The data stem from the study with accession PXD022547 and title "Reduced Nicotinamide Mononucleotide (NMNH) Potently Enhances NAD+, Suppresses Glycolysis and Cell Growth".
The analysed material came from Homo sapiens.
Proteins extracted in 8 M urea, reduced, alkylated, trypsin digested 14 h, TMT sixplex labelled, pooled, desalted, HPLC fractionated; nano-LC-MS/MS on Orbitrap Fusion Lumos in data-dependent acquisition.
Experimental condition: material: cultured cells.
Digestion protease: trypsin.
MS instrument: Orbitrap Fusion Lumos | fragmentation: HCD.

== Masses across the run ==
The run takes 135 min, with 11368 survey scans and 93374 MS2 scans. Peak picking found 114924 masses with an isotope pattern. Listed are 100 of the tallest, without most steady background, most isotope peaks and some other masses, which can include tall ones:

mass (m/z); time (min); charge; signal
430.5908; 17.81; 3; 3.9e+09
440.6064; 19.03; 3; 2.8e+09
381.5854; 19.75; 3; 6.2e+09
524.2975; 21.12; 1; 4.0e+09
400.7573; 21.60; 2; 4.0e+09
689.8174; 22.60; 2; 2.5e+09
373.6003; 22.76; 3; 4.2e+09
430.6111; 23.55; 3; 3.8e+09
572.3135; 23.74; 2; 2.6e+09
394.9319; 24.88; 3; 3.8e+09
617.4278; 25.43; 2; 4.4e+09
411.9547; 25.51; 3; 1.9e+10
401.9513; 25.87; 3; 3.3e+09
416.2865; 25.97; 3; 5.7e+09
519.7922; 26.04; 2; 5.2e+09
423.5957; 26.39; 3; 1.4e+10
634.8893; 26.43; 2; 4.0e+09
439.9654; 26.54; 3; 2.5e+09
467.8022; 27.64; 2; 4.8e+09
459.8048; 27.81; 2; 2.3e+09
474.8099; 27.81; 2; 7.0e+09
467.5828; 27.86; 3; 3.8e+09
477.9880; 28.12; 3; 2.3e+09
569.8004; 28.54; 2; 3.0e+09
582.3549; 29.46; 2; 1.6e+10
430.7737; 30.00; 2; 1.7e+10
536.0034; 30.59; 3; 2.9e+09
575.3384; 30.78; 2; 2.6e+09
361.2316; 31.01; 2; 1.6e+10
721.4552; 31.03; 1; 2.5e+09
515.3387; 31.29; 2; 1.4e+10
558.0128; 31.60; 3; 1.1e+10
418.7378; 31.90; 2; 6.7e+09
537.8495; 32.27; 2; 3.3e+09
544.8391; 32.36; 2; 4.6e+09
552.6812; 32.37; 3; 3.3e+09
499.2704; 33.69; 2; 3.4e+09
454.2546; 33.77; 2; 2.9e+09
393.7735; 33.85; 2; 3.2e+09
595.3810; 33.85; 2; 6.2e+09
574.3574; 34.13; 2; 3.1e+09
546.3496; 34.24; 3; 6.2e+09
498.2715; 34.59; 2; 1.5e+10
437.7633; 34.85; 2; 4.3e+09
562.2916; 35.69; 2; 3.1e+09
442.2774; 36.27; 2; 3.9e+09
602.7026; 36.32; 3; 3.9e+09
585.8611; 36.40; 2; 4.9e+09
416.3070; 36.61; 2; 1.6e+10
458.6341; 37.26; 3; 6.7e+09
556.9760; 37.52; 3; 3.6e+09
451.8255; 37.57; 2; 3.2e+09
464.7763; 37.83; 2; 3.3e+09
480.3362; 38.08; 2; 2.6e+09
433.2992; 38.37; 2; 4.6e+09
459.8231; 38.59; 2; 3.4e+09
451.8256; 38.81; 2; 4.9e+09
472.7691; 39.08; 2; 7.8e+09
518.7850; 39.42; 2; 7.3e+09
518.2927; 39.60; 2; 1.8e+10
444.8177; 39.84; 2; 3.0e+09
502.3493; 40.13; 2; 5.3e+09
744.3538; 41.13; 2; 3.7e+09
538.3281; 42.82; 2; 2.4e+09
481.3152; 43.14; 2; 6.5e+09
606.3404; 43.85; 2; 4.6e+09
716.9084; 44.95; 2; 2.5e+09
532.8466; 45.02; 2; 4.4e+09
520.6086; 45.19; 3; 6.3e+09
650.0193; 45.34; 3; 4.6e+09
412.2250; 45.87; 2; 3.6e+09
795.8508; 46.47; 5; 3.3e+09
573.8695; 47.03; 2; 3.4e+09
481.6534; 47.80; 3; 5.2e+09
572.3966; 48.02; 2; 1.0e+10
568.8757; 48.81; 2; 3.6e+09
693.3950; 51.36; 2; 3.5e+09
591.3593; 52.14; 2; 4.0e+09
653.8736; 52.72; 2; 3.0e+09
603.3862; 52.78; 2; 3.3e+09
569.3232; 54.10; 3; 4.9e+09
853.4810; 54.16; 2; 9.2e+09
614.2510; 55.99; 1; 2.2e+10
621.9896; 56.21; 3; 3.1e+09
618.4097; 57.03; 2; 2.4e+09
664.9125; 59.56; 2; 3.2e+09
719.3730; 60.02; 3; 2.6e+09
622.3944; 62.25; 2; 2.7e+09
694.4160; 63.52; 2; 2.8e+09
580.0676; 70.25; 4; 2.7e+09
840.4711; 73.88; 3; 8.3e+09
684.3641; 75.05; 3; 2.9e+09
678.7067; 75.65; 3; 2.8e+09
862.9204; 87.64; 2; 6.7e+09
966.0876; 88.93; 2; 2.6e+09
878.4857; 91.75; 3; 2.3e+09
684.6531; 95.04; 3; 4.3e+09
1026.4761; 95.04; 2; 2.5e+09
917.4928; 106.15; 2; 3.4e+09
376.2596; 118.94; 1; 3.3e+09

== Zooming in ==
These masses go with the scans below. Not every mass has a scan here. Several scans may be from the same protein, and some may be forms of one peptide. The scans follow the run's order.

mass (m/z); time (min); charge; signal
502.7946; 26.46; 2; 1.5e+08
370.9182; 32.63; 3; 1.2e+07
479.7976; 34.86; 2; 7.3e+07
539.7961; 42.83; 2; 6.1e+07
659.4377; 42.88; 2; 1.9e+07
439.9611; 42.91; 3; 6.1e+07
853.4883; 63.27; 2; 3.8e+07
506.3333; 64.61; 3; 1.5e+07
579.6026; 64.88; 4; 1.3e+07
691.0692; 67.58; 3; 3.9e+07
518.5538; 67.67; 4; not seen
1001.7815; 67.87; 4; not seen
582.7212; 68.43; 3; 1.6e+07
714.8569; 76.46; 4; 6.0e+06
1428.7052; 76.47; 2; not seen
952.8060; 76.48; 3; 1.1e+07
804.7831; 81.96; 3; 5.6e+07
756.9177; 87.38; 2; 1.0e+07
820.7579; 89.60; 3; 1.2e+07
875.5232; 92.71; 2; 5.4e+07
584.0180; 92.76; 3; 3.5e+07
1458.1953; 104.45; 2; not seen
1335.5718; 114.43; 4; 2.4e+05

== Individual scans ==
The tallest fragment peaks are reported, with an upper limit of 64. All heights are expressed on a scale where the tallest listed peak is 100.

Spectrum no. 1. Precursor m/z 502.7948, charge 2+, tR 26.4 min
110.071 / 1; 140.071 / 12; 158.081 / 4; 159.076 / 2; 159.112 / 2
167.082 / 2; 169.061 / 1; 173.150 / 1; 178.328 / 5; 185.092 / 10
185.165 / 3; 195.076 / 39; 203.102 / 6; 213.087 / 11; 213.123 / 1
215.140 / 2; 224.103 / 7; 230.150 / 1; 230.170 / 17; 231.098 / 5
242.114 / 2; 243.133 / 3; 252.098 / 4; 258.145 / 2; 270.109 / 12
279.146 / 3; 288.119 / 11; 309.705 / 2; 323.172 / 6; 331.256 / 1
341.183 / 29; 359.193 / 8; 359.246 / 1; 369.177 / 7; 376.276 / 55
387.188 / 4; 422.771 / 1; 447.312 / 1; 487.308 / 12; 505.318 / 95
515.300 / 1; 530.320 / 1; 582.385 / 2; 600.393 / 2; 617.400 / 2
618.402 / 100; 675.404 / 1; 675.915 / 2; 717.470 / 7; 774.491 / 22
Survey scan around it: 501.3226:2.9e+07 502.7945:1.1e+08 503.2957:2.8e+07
Sequence: ETGVIEK[TMT6plex] (99%)
Source protein: Cold shock domain-containing protein E1 (CSDE1, O75534)
Labelled peaks: internal TG 159.08, a2 203.10, b2-H2O 213.09, internal IE-CO 215.14, whole tag 230.17, b2 231.10, internal IE 243.13, internal TGV 258.15, b3-H2O 270.11, b3 288.12, a4 359.19, y1-NH3 359.25, b4-H2O 369.18, y1 376.28, b4 387.19, y2-H2O 487.31, y2 505.32, y3-H2O 600.39, y3 618.40, y4 717.47, y5 774.49

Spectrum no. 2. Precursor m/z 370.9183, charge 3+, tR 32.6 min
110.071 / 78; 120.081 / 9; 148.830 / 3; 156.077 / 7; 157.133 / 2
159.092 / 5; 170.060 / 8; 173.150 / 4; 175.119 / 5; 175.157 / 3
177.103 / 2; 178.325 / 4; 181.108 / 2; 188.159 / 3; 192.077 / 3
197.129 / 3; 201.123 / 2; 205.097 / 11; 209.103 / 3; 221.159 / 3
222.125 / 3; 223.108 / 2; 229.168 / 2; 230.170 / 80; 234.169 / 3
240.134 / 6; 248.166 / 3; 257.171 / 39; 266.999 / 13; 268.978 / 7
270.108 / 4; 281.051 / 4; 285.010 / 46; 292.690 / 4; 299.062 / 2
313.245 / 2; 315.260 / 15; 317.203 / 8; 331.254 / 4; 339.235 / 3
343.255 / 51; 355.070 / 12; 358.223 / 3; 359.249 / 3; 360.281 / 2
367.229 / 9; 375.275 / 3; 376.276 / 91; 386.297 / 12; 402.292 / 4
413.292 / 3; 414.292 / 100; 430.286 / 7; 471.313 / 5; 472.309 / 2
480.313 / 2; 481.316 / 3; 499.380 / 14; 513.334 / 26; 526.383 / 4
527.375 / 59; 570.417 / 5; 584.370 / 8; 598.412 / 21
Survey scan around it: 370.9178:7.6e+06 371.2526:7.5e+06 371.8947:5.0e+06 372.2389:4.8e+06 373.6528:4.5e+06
Sequence: [TMT6plex]-LALPRRR (85%)
Source protein: Isoform 2 of Trinucleotide repeat-containing gene 18 protein (TNRC18, O15417-2)
Labelled peaks: y1 175.12, whole tag 230.17, y4^2 292.69, a1 315.26, b1 343.26, a2 386.30, b2 414.29, a3 499.38, b3 527.38, y4 584.37

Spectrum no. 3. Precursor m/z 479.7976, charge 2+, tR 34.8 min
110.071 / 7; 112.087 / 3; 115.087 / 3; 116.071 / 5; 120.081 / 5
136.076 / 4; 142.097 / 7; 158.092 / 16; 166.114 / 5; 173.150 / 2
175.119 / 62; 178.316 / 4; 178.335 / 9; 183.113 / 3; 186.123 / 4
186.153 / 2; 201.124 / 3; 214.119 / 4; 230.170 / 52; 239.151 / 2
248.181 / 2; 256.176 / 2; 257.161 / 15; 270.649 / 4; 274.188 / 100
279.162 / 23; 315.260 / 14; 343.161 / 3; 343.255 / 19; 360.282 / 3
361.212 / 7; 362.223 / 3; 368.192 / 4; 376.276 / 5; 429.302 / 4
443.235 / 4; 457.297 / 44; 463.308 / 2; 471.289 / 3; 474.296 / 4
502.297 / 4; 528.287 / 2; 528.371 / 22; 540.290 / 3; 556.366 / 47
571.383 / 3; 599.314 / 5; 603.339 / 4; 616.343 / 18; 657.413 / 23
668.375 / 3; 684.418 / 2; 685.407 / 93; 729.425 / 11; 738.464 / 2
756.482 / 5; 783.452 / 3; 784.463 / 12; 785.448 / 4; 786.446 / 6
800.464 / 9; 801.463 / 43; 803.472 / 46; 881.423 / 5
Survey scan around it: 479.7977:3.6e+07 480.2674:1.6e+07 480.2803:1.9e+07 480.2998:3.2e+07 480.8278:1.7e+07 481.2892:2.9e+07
Sequence: [TMT6plex]-GVAVEVR (70%)
Source protein: Protein mono-ADP-ribosyltransferase PARP10 (PARP10, Q53GL7) (or a close relative), if the peptide is right
Labelled peaks: imm R-NH3 112.09, y1-NH3 158.09, y1 175.12, whole tag 230.17, y2-H2O 256.18, y2-NH3 257.16, y2 274.19, a3 429.30, b3 457.30, precursor-NH3^2 471.29, y4 502.30, a4 528.37, b4 556.37, a5 657.41, b5 685.41

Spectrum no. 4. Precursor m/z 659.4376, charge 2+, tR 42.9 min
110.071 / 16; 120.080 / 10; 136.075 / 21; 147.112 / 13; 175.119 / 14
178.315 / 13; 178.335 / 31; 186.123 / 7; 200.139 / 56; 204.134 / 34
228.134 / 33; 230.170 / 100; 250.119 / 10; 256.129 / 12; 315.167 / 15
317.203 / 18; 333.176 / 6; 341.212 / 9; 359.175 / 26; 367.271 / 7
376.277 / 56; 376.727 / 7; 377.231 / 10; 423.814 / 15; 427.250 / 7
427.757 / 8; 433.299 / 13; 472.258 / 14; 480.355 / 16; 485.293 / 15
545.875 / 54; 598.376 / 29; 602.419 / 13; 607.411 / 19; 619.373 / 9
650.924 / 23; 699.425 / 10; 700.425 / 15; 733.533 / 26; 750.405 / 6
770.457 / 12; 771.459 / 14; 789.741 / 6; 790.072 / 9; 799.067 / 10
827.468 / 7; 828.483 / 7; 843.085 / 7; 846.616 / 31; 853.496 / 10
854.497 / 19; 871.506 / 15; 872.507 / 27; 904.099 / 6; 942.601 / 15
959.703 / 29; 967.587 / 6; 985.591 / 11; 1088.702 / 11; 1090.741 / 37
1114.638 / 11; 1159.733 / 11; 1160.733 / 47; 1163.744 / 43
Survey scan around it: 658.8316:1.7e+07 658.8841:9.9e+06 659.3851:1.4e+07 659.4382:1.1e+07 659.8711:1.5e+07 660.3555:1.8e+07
Sequence: NIMLLK[TMT6plex]K[TMT6plex] (99%)
Source protein: Cold shock domain-containing protein E1 (CSDE1, O75534)
Labelled peaks: a2 200.14, b2 228.13, whole tag 230.17, b3 359.18, y1 376.28, b4 472.26, y4^2 480.36, y5^2 545.88, y6^2 602.42, precursor-NH3^2 650.92, y2 733.53, y3 846.62, b6 942.60, y4 959.70, y5 1090.74

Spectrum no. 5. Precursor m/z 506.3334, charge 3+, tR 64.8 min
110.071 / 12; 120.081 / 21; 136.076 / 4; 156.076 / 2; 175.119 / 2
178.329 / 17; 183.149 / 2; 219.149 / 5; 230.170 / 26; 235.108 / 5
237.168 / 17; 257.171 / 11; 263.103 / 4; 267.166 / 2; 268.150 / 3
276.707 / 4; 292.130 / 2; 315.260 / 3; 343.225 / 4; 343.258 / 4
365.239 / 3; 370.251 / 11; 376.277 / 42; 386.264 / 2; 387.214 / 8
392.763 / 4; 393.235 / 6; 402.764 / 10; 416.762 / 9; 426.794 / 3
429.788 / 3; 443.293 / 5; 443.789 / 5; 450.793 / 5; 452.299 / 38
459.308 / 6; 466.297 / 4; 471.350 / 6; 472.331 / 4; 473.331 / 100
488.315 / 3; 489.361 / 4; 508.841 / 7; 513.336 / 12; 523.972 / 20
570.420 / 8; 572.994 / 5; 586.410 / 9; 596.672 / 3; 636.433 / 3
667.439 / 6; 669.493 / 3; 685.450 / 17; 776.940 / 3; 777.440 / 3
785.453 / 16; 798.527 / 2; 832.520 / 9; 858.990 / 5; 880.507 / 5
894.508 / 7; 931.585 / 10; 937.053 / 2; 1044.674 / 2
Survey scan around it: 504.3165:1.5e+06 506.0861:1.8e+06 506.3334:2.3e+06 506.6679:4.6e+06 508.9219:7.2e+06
Sequence: IK[TMT6plex]VDFVIPK[TMT6plex] (99%)
Source protein: Cold shock domain-containing protein E1 (CSDE1, O75534)
Labelled peaks: imm F 120.08, whole tag 230.17, internal DF-CO 235.11, y2^2 237.17, internal DF 263.10, b3-H2O^2 276.71, b4^2 343.23, y1 376.28, b5^2 416.76, b6^2 466.30, b2 471.35, y2 473.33, b3 570.42, y3 586.41, b4-H2O 667.44, b4 685.45, b5 832.52, b6 931.59, b7 1044.67

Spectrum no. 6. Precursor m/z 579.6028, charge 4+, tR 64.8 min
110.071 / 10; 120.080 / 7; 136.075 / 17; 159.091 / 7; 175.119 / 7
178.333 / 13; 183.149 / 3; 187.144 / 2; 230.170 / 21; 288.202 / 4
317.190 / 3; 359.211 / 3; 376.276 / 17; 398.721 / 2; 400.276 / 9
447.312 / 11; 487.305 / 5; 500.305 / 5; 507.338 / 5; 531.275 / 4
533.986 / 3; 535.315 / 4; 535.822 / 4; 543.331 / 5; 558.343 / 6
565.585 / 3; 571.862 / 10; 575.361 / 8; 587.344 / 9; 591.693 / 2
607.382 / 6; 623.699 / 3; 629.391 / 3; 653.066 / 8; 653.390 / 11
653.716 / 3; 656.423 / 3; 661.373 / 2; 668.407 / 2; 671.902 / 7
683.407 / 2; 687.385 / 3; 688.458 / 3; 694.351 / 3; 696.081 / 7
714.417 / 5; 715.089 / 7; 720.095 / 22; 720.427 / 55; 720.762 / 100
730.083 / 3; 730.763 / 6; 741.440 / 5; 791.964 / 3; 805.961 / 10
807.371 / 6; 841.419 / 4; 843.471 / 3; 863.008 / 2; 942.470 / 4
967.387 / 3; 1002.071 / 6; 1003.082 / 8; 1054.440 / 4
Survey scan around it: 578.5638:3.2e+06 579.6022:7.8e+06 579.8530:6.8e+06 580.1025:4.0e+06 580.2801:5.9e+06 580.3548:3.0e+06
Sequence: [TMT6plex]-EAILK[TMT6plex]EAERELQAK[TMT6plex] (99%)
Source protein: Septin-10 (SEPTIN10, Q9P0V9)
Labelled peaks: whole tag 230.17, b1 359.21, y1 376.28, y2 447.31, y6^2 487.31, b9^3 500.31, b5^2 507.34, b3 543.33, y3-NH3 558.34, b6^2 571.86, y8^2 587.34, y11^3 591.69, b7^2 607.38, b12^3 623.70, y12^3 629.39, y13^3 653.07, b4 656.42, b8^2 671.90, internal K[TMT6plex]EAE 687.39, y4 688.46, b9-NH3^2 741.44, b10-NH3^2 805.96

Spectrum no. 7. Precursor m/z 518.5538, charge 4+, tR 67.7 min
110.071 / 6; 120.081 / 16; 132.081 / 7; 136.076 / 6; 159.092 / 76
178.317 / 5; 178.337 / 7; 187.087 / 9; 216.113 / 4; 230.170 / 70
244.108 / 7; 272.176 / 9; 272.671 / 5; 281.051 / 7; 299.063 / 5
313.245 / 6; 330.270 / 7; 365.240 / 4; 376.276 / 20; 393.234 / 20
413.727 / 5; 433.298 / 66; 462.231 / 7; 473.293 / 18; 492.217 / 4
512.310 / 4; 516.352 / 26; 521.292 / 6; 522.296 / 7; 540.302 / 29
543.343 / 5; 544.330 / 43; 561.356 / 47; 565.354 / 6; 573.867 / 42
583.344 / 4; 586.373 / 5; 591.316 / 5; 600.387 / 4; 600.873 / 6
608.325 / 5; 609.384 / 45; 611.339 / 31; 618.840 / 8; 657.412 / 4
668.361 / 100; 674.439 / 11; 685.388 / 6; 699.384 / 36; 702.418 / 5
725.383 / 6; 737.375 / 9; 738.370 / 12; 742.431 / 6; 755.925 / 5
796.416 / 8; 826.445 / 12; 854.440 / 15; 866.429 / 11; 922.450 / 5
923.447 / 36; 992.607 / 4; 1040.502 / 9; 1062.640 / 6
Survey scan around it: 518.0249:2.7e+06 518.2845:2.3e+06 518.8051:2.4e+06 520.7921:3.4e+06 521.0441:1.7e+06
Sequence: [TMT6plex]-YFAGWADK[TMT6plex]IQGK[TMT6plex] (99%)
Source protein: Retinaldehyde dehydrogenase 3 (ALDH1A3, P47895)
Labelled peaks: imm F 120.08, imm Y 136.08, imm W 159.09, internal GW-CO 216.11, whole tag 230.17, internal GW 244.11, y3-NH3^2 272.67, a1 365.24, y1 376.28, b1 393.23, y2 433.30, internal DK[TMT6plex] 473.29, a2 512.31, y5^2 516.35, b2-H2O 522.30, b2 540.30, y3-H2O 543.34, y3-NH3 544.33, y3 561.36, y6-NH3^2 565.35, y6^2 573.87, a3 583.34, internal DK[TMT6plex]I 586.37, y7-NH3^2 600.87, y7^2 609.38, b3 611.34, y4-NH3 657.41, b4 668.36, y4 674.44, b8^2 699.38, y8^2 702.42, b9^2 755.93, a5 826.45, b5 854.44, b7 1040.50

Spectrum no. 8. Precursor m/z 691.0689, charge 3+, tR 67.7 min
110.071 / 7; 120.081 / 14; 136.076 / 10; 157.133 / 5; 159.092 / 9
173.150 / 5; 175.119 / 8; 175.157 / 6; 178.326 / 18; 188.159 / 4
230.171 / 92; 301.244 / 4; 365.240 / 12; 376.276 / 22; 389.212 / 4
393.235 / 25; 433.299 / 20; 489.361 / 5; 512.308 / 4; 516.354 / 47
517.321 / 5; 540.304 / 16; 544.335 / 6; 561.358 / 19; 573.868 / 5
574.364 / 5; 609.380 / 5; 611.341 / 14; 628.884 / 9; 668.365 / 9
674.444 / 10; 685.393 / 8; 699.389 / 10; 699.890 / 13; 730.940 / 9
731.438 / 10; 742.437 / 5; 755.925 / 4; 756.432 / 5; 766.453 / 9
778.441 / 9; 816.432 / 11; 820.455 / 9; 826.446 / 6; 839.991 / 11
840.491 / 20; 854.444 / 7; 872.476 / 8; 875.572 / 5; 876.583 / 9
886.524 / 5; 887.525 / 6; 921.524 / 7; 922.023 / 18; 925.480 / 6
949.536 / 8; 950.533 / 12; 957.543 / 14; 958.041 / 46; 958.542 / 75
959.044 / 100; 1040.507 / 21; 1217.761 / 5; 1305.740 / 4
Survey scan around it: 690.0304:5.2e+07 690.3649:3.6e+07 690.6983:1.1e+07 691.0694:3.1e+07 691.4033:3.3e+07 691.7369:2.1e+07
The same neutral mass as scan 7, at another charge and at about the same time. The peaks in common include that scan's b9^2, y1, y2, y3, y4, y5^2, y6^2 and y7^2.
Sequence: [TMT6plex]-YFAGWADK[TMT6plex]IQGK[TMT6plex] (99%)
Source protein: Retinaldehyde dehydrogenase 3 (ALDH1A3, P47895)
Labelled peaks: imm F 120.08, imm Y 136.08, imm W 159.09, whole tag 230.17, a1 365.24, y1 376.28, b1 393.24, y2 433.30, a2 512.31, y5^2 516.35, b2 540.30, y3-NH3 544.34, y3 561.36, y6^2 573.87, y7^2 609.38, b3 611.34, b4 668.37, y4 674.44, precursor-NH3^3 685.39, b8^2 699.39, b8^2+i 699.89, y9^2 730.94, y9^2+i 731.44, b9^2 755.93, b9^2+i 756.43, y10^2 766.45, a5 826.45, y11^2 839.99, y11^2+i 840.49, b5 854.44, b6 925.48, b7 1040.51, y7 1217.76

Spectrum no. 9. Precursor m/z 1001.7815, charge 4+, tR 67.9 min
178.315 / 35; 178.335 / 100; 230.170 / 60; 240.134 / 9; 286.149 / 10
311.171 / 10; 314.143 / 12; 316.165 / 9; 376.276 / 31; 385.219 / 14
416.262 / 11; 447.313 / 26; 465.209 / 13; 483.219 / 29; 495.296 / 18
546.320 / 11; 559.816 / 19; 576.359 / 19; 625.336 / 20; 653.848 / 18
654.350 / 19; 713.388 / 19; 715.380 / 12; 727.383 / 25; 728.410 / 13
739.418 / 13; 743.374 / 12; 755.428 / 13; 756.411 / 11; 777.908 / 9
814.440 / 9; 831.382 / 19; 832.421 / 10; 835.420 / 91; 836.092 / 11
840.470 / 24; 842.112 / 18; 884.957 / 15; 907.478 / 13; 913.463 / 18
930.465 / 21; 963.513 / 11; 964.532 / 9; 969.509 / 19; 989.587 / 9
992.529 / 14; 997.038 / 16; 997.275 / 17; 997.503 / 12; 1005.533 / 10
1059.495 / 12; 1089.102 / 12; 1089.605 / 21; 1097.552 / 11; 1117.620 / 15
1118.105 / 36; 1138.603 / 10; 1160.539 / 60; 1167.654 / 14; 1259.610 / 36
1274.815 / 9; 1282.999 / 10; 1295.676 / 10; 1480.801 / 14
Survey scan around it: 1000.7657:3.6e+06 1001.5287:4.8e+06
Sequence: [TMT6plex]-C[Carbamidomethyl]K[TMT6plex]LEEMGFTDVGPENK[TMT6plex]PVSVQETYEAK[TMT6plex] isolated at M+2 (98%)
Source protein: Septin-10 (SEPTIN10, Q9P0V9)
Labelled peaks: whole tag 230.17, y1 376.28, y2 447.31, b4^2 495.30, b5^2 559.82, y3 576.36, b6^2 625.34, b7^2 653.85, b7^2+i 654.35, b8^2 727.38, y4 739.42, b9^2 777.91, b10^2 835.42, y5 840.47, b11^2 884.96, b12^2 913.46, y6 969.51, b4 989.59, precursor-NH3^4 997.04, y15^2 1089.10, y15^2+i 1089.61, y7 1097.55, y16^2 1117.62

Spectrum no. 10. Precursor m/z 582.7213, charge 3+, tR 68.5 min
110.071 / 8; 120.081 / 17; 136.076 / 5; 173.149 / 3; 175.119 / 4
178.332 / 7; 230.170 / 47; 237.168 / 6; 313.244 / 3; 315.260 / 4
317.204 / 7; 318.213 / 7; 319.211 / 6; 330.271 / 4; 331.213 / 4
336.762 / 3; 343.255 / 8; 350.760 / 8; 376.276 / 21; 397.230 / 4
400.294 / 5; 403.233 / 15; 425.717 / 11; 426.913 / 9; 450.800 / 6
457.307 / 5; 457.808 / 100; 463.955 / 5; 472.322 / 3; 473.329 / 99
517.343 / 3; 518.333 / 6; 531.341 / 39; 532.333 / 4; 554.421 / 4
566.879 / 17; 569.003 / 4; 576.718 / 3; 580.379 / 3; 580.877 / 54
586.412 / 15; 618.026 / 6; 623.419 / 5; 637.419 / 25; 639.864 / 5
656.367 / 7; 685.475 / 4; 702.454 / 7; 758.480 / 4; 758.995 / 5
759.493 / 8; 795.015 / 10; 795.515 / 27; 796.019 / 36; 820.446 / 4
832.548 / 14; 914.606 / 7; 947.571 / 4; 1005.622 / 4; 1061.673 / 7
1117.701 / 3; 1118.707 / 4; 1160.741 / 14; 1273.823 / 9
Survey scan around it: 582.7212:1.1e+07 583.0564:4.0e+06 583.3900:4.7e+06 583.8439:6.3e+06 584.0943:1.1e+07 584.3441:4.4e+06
Against scan 5, the neutral mass is about 229.16 Da heavier. Recurring here: scan 5's y1, y2, y2^2 and y3. Shifted by that mass, divided by the ion's charge: that scan's b4 to 914.61, b4^2 to 457.81, b5 to 1061.67, b5^2 to 531.34, b6 to 1160.74.
Sequence: [TMT6plex]-IK[TMT6plex]VDFVIPK[TMT6plex] (99%)
Source protein: Cold shock domain-containing protein E1 (CSDE1, O75534)
Labelled peaks: imm F 120.08, whole tag 230.17, y2^2 237.17, a1 315.26, b1 343.26, b2^2 350.76, y1 376.28, b3^2 400.29, b4^2 457.81, y2 473.33, b5^2 531.34, precursor-H2O^3 576.72, b6^2 580.88, y3 586.41, b7^2 637.42, y4 685.48, y8^2 702.45, y5 832.55, b4 914.61, y6 947.57, b5 1061.67, b6 1160.74, b7 1273.82

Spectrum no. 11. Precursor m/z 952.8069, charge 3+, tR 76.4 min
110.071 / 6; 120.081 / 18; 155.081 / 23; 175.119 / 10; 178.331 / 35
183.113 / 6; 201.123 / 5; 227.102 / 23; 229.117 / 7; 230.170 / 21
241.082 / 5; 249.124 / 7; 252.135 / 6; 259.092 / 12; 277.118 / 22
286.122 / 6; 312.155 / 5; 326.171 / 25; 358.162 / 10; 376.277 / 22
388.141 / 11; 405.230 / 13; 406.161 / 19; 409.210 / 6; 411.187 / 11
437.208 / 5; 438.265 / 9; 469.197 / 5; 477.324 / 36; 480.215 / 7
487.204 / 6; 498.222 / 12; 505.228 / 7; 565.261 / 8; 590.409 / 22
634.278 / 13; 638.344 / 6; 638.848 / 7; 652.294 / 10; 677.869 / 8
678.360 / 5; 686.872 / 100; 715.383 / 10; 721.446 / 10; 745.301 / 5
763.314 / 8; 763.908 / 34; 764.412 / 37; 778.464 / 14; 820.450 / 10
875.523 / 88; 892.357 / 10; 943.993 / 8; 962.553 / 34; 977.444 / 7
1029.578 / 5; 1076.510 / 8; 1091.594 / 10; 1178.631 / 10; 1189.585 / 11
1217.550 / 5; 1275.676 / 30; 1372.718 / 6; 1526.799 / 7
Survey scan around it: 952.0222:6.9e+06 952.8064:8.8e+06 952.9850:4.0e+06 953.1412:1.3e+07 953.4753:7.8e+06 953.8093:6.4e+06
Sequence: FEEVEEEPEVIPGPPSESPGMLTK[TMT6plex] (99%)
Source protein: U4/U6 small nuclear ribonucleoprotein Prp3 (PRPF3, O43395)
Labelled peaks: imm F 120.08, internal PG 155.08, internal EV-CO 201.12, internal EP 227.10, internal EV 229.12, whole tag 230.17, internal EE-H2O 241.08, a2 249.12, internal PGP 252.14, internal EE 259.09, b2 277.12, internal PGM 286.12, internal PEV 326.17, internal EEV 358.16, y1 376.28, b3 406.16, internal PPSE 411.19, y6^2 438.27, y2 477.32, internal EEVE 487.20, internal PPSES 498.22, b4 505.23, internal PGPPSE 565.26, y3 590.41, b5 634.28, y10^2 638.34, y10^2+i 638.85, y11-H2O^2 677.87, y11-NH3^2 678.36, y11^2 686.87, y12^2 715.38, y4 721.45, b6-H2O 745.30, b6 763.31, y13^2 763.91, y13^2+i 764.41, y5 778.46, y14^2 820.45, y6 875.52, b7 892.36, y7 962.55, y8 1091.59, y9 1178.63, y10 1275.68, y13 1526.80

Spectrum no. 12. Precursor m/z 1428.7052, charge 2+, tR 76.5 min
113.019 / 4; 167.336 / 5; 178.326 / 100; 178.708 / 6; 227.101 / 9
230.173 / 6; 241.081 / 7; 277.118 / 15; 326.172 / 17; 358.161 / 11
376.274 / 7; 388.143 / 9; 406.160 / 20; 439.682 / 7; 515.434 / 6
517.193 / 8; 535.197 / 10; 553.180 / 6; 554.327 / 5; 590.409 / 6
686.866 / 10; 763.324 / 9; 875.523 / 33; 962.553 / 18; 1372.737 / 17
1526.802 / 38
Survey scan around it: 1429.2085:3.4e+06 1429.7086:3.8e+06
The same neutral mass as scan 11, at another charge and at about the same time. Shared peaks include that scan's b2, b3, b6, y1, y3, y6, y7 and y13.
Sequence: FEEVEEEPEVIPGPPSESPGMLTK[TMT6plex] (90%)
Source protein: U4/U6 small nuclear ribonucleoprotein Prp3 (PRPF3, O43395)
Labelled peaks: internal EP 227.10, b2 277.12, internal PEV 326.17, internal EEV 358.16, y1 376.27, b3 406.16, y3 590.41, b6 763.32, y6 875.52, y7 962.55, y11 1372.74, y13 1526.80

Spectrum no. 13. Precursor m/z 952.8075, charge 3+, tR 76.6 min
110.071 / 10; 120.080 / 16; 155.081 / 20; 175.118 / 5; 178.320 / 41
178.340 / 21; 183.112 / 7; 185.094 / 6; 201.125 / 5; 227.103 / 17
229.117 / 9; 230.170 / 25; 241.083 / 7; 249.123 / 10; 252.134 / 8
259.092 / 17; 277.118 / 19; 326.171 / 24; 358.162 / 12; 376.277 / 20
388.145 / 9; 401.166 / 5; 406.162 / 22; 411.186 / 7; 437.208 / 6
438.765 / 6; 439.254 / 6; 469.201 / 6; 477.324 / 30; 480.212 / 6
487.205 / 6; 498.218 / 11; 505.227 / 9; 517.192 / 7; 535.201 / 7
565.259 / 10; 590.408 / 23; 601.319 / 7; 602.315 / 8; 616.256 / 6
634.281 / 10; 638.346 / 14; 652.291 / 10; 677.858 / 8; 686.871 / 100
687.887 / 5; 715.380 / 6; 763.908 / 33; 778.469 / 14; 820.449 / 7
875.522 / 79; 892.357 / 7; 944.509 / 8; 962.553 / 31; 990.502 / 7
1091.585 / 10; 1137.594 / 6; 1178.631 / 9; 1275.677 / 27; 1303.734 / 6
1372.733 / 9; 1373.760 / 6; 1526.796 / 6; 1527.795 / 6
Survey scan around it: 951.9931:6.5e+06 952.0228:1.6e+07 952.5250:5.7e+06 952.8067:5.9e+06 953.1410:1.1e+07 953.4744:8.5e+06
Same precursor as scan 11 and at about the same time. Shared peaks include scan 11's y9, y10, y10^2, y11^2, y12^2, y13, y13^2 and y14^2.
Sequence: FEEVEEEPEVIPGPPSESPGMLTK[TMT6plex] (99%)
Source protein: U4/U6 small nuclear ribonucleoprotein Prp3 (PRPF3, O43395)
Labelled peaks: imm F 120.08, internal PG 155.08, internal PS 185.09, internal EV-CO 201.13, internal EP 227.10, internal EV 229.12, whole tag 230.17, internal EE-H2O 241.08, a2 249.12, internal PGP 252.13, internal EE 259.09, b2 277.12, internal PEV 326.17, internal EEV 358.16, y1 376.28, internal PSES 401.17, b3 406.16, internal PPSE 411.19, internal PEVI 439.25, y2 477.32, internal EEVE 487.21, internal PPSES 498.22, b4 505.23, internal PGPPSE 565.26, y3 590.41, b5-H2O 616.26, y10^2 638.35, y11-H2O^2 677.86, y11^2 686.87, y12^2 715.38, y13^2 763.91, y5 778.47, y14^2 820.45, y6 875.52, b7 892.36, y7 962.55, y8 1091.59, y9 1178.63, y10 1275.68, y11 1372.73, y13 1526.80, y13+i 1527.80

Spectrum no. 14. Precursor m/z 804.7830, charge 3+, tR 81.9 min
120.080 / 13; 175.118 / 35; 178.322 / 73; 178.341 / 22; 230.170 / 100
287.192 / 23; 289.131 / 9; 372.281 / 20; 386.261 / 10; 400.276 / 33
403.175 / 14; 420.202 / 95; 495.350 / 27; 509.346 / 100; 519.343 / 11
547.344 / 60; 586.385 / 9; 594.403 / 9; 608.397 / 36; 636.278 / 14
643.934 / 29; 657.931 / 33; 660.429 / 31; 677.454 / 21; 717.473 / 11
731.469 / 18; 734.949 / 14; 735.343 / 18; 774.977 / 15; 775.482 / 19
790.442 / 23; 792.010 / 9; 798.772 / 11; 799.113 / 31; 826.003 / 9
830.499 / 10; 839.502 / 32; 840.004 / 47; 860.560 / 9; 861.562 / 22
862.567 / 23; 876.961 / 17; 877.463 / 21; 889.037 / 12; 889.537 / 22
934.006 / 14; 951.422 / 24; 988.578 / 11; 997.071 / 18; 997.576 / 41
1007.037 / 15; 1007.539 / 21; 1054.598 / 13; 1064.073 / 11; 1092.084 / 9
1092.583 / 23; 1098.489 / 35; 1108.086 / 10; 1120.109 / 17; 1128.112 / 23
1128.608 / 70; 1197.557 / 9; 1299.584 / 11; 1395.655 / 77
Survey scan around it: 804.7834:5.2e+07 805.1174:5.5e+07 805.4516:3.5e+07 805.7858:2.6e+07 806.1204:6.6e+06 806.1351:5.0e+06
Sequence: [TMT6plex]-GLFIK[TMT6plex]PTVFSEVTDNMR (99%)
Source protein: Retinaldehyde dehydrogenase 3 (ALDH1A3, P47895)
Labelled peaks: imm F 120.08, y1 175.12, whole tag 230.17, b1 287.19, y2-NH3 289.13, a2 372.28, b2 400.28, y3-NH3 403.18, y3 420.20, b5^2 509.35, b3 547.34, b7^2 608.40, y5 636.28, b8^2 657.93, b4 660.43, b9^2 731.47, y6 735.34, b10^2 774.98, b10^2+i 775.48, precursor-NH3^3 799.11, b11-H2O^2 830.50, b11^2 839.50, b11^2+i 840.00, y13^2 876.96, y13^2+i 877.46, b12^2 889.04, b12^2+i 889.54, y8 951.42, b14^2 997.07, b14^2+i 997.58, y15^2 1007.04, y15^2+i 1007.54, y9 1098.49, y10 1197.56, y12 1395.66

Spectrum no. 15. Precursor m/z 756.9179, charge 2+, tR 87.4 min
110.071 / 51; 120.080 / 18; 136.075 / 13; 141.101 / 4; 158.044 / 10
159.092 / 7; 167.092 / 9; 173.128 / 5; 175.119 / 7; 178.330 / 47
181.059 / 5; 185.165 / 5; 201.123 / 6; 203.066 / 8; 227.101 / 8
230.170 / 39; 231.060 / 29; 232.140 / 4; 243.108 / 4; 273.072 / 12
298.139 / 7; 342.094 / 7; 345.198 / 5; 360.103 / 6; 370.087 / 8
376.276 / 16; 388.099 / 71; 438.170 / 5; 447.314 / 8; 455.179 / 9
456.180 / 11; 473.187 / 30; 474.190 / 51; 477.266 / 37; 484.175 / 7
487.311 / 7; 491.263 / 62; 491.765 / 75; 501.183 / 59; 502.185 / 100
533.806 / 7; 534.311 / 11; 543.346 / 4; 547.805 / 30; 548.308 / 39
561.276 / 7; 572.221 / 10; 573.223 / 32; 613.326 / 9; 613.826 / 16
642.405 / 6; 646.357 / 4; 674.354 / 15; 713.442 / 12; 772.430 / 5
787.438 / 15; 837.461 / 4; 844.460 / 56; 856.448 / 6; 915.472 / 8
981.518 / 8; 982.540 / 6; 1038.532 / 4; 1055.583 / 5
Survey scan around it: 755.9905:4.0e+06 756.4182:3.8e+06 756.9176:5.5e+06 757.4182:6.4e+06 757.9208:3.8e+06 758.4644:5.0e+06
Sequence: none found

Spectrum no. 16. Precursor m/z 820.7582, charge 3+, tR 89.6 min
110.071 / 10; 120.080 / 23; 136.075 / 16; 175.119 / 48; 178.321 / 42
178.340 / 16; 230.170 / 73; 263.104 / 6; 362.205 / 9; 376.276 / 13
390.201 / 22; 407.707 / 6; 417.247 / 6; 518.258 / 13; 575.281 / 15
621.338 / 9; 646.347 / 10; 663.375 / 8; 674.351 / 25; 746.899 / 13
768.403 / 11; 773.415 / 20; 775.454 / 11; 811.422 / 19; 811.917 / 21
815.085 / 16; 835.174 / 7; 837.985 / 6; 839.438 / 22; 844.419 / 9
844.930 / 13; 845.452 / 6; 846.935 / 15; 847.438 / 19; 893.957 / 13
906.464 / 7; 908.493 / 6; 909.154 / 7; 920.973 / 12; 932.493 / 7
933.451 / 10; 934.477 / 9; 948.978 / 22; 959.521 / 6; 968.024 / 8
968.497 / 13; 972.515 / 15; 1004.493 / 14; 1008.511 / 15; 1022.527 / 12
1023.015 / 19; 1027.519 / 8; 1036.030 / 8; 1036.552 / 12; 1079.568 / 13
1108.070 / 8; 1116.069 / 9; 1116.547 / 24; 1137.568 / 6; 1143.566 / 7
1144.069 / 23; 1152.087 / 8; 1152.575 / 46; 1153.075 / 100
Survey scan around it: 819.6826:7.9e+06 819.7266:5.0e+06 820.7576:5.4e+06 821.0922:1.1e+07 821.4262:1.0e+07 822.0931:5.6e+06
Sequence: [TMT6plex]-C[Carbamidomethyl]QGVVC[Carbamidomethyl]AMK[TMT6plex]EAFGFIER (99%)
Source protein: Cold shock domain-containing protein E1 (CSDE1, O75534)
Labelled peaks: imm F 120.08, y1 175.12, whole tag 230.17, a1 362.21, b1 390.20, y3 417.25, b2 518.26, b3 575.28, y5 621.34, y9^2 663.38, b4 674.35, b9^2 746.90, y6 768.40, b5 773.42, b10^2 811.42, b10^2+i 811.92, precursor-NH3^3 815.09, y7 839.44, y12^2 844.42, b11^2 846.94, b11^2+i 847.44, y13^2 893.96, b6 933.45, y14-H2O^2 934.48, b13^2 948.98, y8 968.50, b7 1004.49, b14^2 1022.53, y16-NH3^2 1027.52, y16^2 1036.03, b16^2 1143.57

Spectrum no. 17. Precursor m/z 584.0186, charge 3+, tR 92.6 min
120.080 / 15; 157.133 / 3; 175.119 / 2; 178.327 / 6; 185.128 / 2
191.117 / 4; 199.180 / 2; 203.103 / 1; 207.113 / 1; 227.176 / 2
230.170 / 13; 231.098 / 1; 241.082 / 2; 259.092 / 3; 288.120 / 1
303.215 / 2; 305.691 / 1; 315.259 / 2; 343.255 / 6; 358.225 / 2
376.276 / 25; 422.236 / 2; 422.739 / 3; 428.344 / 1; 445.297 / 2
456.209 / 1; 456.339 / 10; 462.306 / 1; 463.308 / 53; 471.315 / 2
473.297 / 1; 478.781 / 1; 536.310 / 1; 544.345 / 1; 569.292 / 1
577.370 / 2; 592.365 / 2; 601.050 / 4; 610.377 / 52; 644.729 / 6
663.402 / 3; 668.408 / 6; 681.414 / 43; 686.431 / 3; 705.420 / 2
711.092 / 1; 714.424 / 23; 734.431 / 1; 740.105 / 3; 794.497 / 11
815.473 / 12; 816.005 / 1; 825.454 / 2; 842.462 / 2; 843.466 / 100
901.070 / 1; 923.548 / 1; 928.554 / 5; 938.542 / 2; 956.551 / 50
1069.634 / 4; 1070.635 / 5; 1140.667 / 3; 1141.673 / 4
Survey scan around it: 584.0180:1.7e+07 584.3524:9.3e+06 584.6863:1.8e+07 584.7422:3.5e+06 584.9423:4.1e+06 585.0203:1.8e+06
Sequence: [TMT6plex]-LLEEEIIAFSK[TMT6plex] (99%)
Source protein: Septin-10 (SEPTIN10, Q9P0V9)
Labelled peaks: imm F 120.08, internal IA-CO 157.13, internal IA 185.13, internal II-CO 199.18, internal II 227.18, whole tag 230.17, internal EE-CO 231.10, internal EE-H2O 241.08, internal EE 259.09, y3^2 305.69, a1 315.26, b1 343.26, y1 376.28, a2 428.34, y2-H2O 445.30, b2 456.34, y2 463.31, y3-H2O 592.37, y3 610.38, y4-H2O 663.40, y4 681.41, a4 686.43, b4 714.42, y5 794.50, a5 815.47, b5-H2O 825.45, b5 843.47, a6 928.55, b6-H2O 938.54, b6 956.55, b7 1069.63, b7+i 1070.64, b8 1140.67

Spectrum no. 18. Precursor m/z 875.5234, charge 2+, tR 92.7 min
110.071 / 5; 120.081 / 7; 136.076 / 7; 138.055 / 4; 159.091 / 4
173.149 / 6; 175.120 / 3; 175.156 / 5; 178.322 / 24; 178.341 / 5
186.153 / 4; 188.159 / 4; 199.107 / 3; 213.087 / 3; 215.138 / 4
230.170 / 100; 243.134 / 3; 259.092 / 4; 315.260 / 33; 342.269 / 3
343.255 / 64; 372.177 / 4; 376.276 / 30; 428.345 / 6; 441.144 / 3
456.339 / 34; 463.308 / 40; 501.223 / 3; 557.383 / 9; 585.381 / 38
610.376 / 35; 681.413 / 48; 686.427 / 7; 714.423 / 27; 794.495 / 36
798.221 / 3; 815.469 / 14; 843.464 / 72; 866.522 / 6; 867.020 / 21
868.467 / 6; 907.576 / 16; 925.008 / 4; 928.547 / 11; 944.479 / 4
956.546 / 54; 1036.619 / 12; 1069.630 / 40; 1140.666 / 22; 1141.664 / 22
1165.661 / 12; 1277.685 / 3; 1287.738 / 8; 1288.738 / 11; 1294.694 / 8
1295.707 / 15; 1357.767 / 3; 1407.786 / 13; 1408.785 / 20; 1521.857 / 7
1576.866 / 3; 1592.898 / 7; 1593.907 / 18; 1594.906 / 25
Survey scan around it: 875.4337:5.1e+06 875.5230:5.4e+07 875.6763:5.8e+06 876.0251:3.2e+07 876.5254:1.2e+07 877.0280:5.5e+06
Same neutral mass as scan 17, in a different charge state and at about the same time. The peaks in common include that scan's b6, b7, b8, y1, y2, y3, y4 and y5.
Sequence: [TMT6plex]-LLEEEIIAFSK[TMT6plex] (99%)
Source protein: Septin-10 (SEPTIN10, Q9P0V9)
Labelled peaks: imm F 120.08, internal LE-CO 215.14, whole tag 230.17, internal LE 243.13, internal EE 259.09, a1 315.26, b1 343.26, internal LEE 372.18, y1 376.28, a2 428.35, b2 456.34, y2 463.31, a3 557.38, b3 585.38, y3 610.38, y4 681.41, a4 686.43, b4 714.42, y5 794.50, a5 815.47, b5 843.46, precursor-H2O^2 866.52, precursor-NH3^2 867.02, y6 907.58, a6 928.55, b6 956.55, y7 1036.62, b7 1069.63, b8 1140.67, b8+i 1141.66, y8 1165.66, y9-NH3 1277.69, b9 1287.74, b9+i 1288.74, y9 1294.69, y10 1407.79, y10+i 1408.79

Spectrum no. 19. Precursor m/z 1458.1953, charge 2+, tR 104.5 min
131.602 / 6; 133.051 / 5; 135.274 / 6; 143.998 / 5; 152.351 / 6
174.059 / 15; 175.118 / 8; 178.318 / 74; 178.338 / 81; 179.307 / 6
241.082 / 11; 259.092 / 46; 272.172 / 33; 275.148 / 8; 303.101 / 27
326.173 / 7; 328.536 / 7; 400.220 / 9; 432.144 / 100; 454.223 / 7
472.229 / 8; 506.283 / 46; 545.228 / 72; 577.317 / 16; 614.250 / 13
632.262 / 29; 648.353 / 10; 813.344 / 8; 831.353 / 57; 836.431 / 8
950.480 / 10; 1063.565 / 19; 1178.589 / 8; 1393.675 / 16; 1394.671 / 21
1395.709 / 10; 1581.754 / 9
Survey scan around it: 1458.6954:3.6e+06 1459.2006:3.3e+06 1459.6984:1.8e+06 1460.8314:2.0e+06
Sequence: [Acetyl]-MEELSQALASSFSVSQDLNSTAAPHPR (99%)
Source protein: Snurportin-1 (SNUPN, O95149)
Labelled peaks: b1 174.06, y1 175.12, internal EE-H2O 241.08, internal EE 259.09, y2 272.17, b2 303.10, internal LSQA 400.22, b3 432.14, y4 506.28, b4 545.23, y5 577.32, b5-H2O 614.25, b5 632.26, y6 648.35, b7-H2O 813.34, b7 831.35, y8 836.43, y9 950.48, y10 1063.57, y11 1178.59, y13 1393.68, y13+i 1394.67

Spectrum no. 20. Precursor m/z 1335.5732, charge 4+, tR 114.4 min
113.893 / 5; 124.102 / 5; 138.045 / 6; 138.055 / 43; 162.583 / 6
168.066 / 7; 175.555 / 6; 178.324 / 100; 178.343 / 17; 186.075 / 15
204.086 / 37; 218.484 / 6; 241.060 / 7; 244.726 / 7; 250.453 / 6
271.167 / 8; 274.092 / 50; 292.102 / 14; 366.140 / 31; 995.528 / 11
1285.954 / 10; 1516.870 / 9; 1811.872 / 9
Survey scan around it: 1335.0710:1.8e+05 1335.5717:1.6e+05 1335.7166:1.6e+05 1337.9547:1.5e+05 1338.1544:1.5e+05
Sequence: unassigned

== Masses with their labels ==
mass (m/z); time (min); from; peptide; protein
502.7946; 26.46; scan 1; ETGVIEK[TMT6plex]; CSDE1
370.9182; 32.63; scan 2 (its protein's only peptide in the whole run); [TMT6plex]-LALPRRR; TNRC18 (rests on one peptide)
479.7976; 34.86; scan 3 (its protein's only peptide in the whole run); [TMT6plex]-GVAVEVR (uncertain); PARP10 (or a close relative), if the peptide is right (rests on one peptide)
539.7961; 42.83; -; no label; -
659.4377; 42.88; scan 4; NIMLLK[TMT6plex]K[TMT6plex]; CSDE1
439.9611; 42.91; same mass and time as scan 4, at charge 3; NIMLLK[TMT6plex]K[TMT6plex]; CSDE1
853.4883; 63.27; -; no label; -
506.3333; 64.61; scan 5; IK[TMT6plex]VDFVIPK[TMT6plex]; CSDE1
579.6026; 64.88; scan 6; [TMT6plex]-EAILK[TMT6plex]EAERELQAK[TMT6plex]; SEPTIN10
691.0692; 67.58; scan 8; [TMT6plex]-YFAGWADK[TMT6plex]IQGK[TMT6plex]; ALDH1A3
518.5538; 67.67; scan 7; [TMT6plex]-YFAGWADK[TMT6plex]IQGK[TMT6plex]; ALDH1A3
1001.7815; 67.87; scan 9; [TMT6plex]-C[Carbamidomethyl]K[TMT6plex]LEEMGFTDVGPENK[TMT6plex]PVSVQETYEAK[TMT6plex] isolated at M+2; SEPTIN10
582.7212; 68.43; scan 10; [TMT6plex]-IK[TMT6plex]VDFVIPK[TMT6plex]; CSDE1
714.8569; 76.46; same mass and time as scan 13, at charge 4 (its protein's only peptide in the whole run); FEEVEEEPEVIPGPPSESPGMLTK[TMT6plex]; PRPF3 (rests on one peptide)
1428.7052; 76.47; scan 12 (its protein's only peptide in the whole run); FEEVEEEPEVIPGPPSESPGMLTK[TMT6plex]; PRPF3 (rests on one peptide)
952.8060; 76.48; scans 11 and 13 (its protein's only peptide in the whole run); FEEVEEEPEVIPGPPSESPGMLTK[TMT6plex]; PRPF3 (rests on one peptide)
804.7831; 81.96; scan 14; [TMT6plex]-GLFIK[TMT6plex]PTVFSEVTDNMR; ALDH1A3
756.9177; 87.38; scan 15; no label; -
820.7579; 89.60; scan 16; [TMT6plex]-C[Carbamidomethyl]QGVVC[Carbamidomethyl]AMK[TMT6plex]EAFGFIER; CSDE1
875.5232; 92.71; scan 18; [TMT6plex]-LLEEEIIAFSK[TMT6plex]; SEPTIN10
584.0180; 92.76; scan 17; [TMT6plex]-LLEEEIIAFSK[TMT6plex]; SEPTIN10
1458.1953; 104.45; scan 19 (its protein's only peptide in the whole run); [Acetyl]-MEELSQALASSFSVSQDLNSTAAPHPR; SNUPN (rests on one peptide)
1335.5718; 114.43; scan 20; no label; -

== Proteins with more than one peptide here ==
- Scans 1, 4, 5, 10 and 16: 4 peptides of Cold shock domain-containing protein E1 (CSDE1, O75534). These scans cover residues 26-32, 175-181, 186-202 and 287-295 of its 798 residues.
- Scans 6, 9, 17 and 18: 3 peptides of Septin-10 (SEPTIN10, Q9P0V9). These scans cover residues 325-351, 378-391 and 412-422 of its 454 residues.
- Scans 7, 8 and 14: 2 peptides of Retinaldehyde dehydrogenase 3 (ALDH1A3, P47895). These scans cover residues 143-154 and 390-406 of its 512 residues.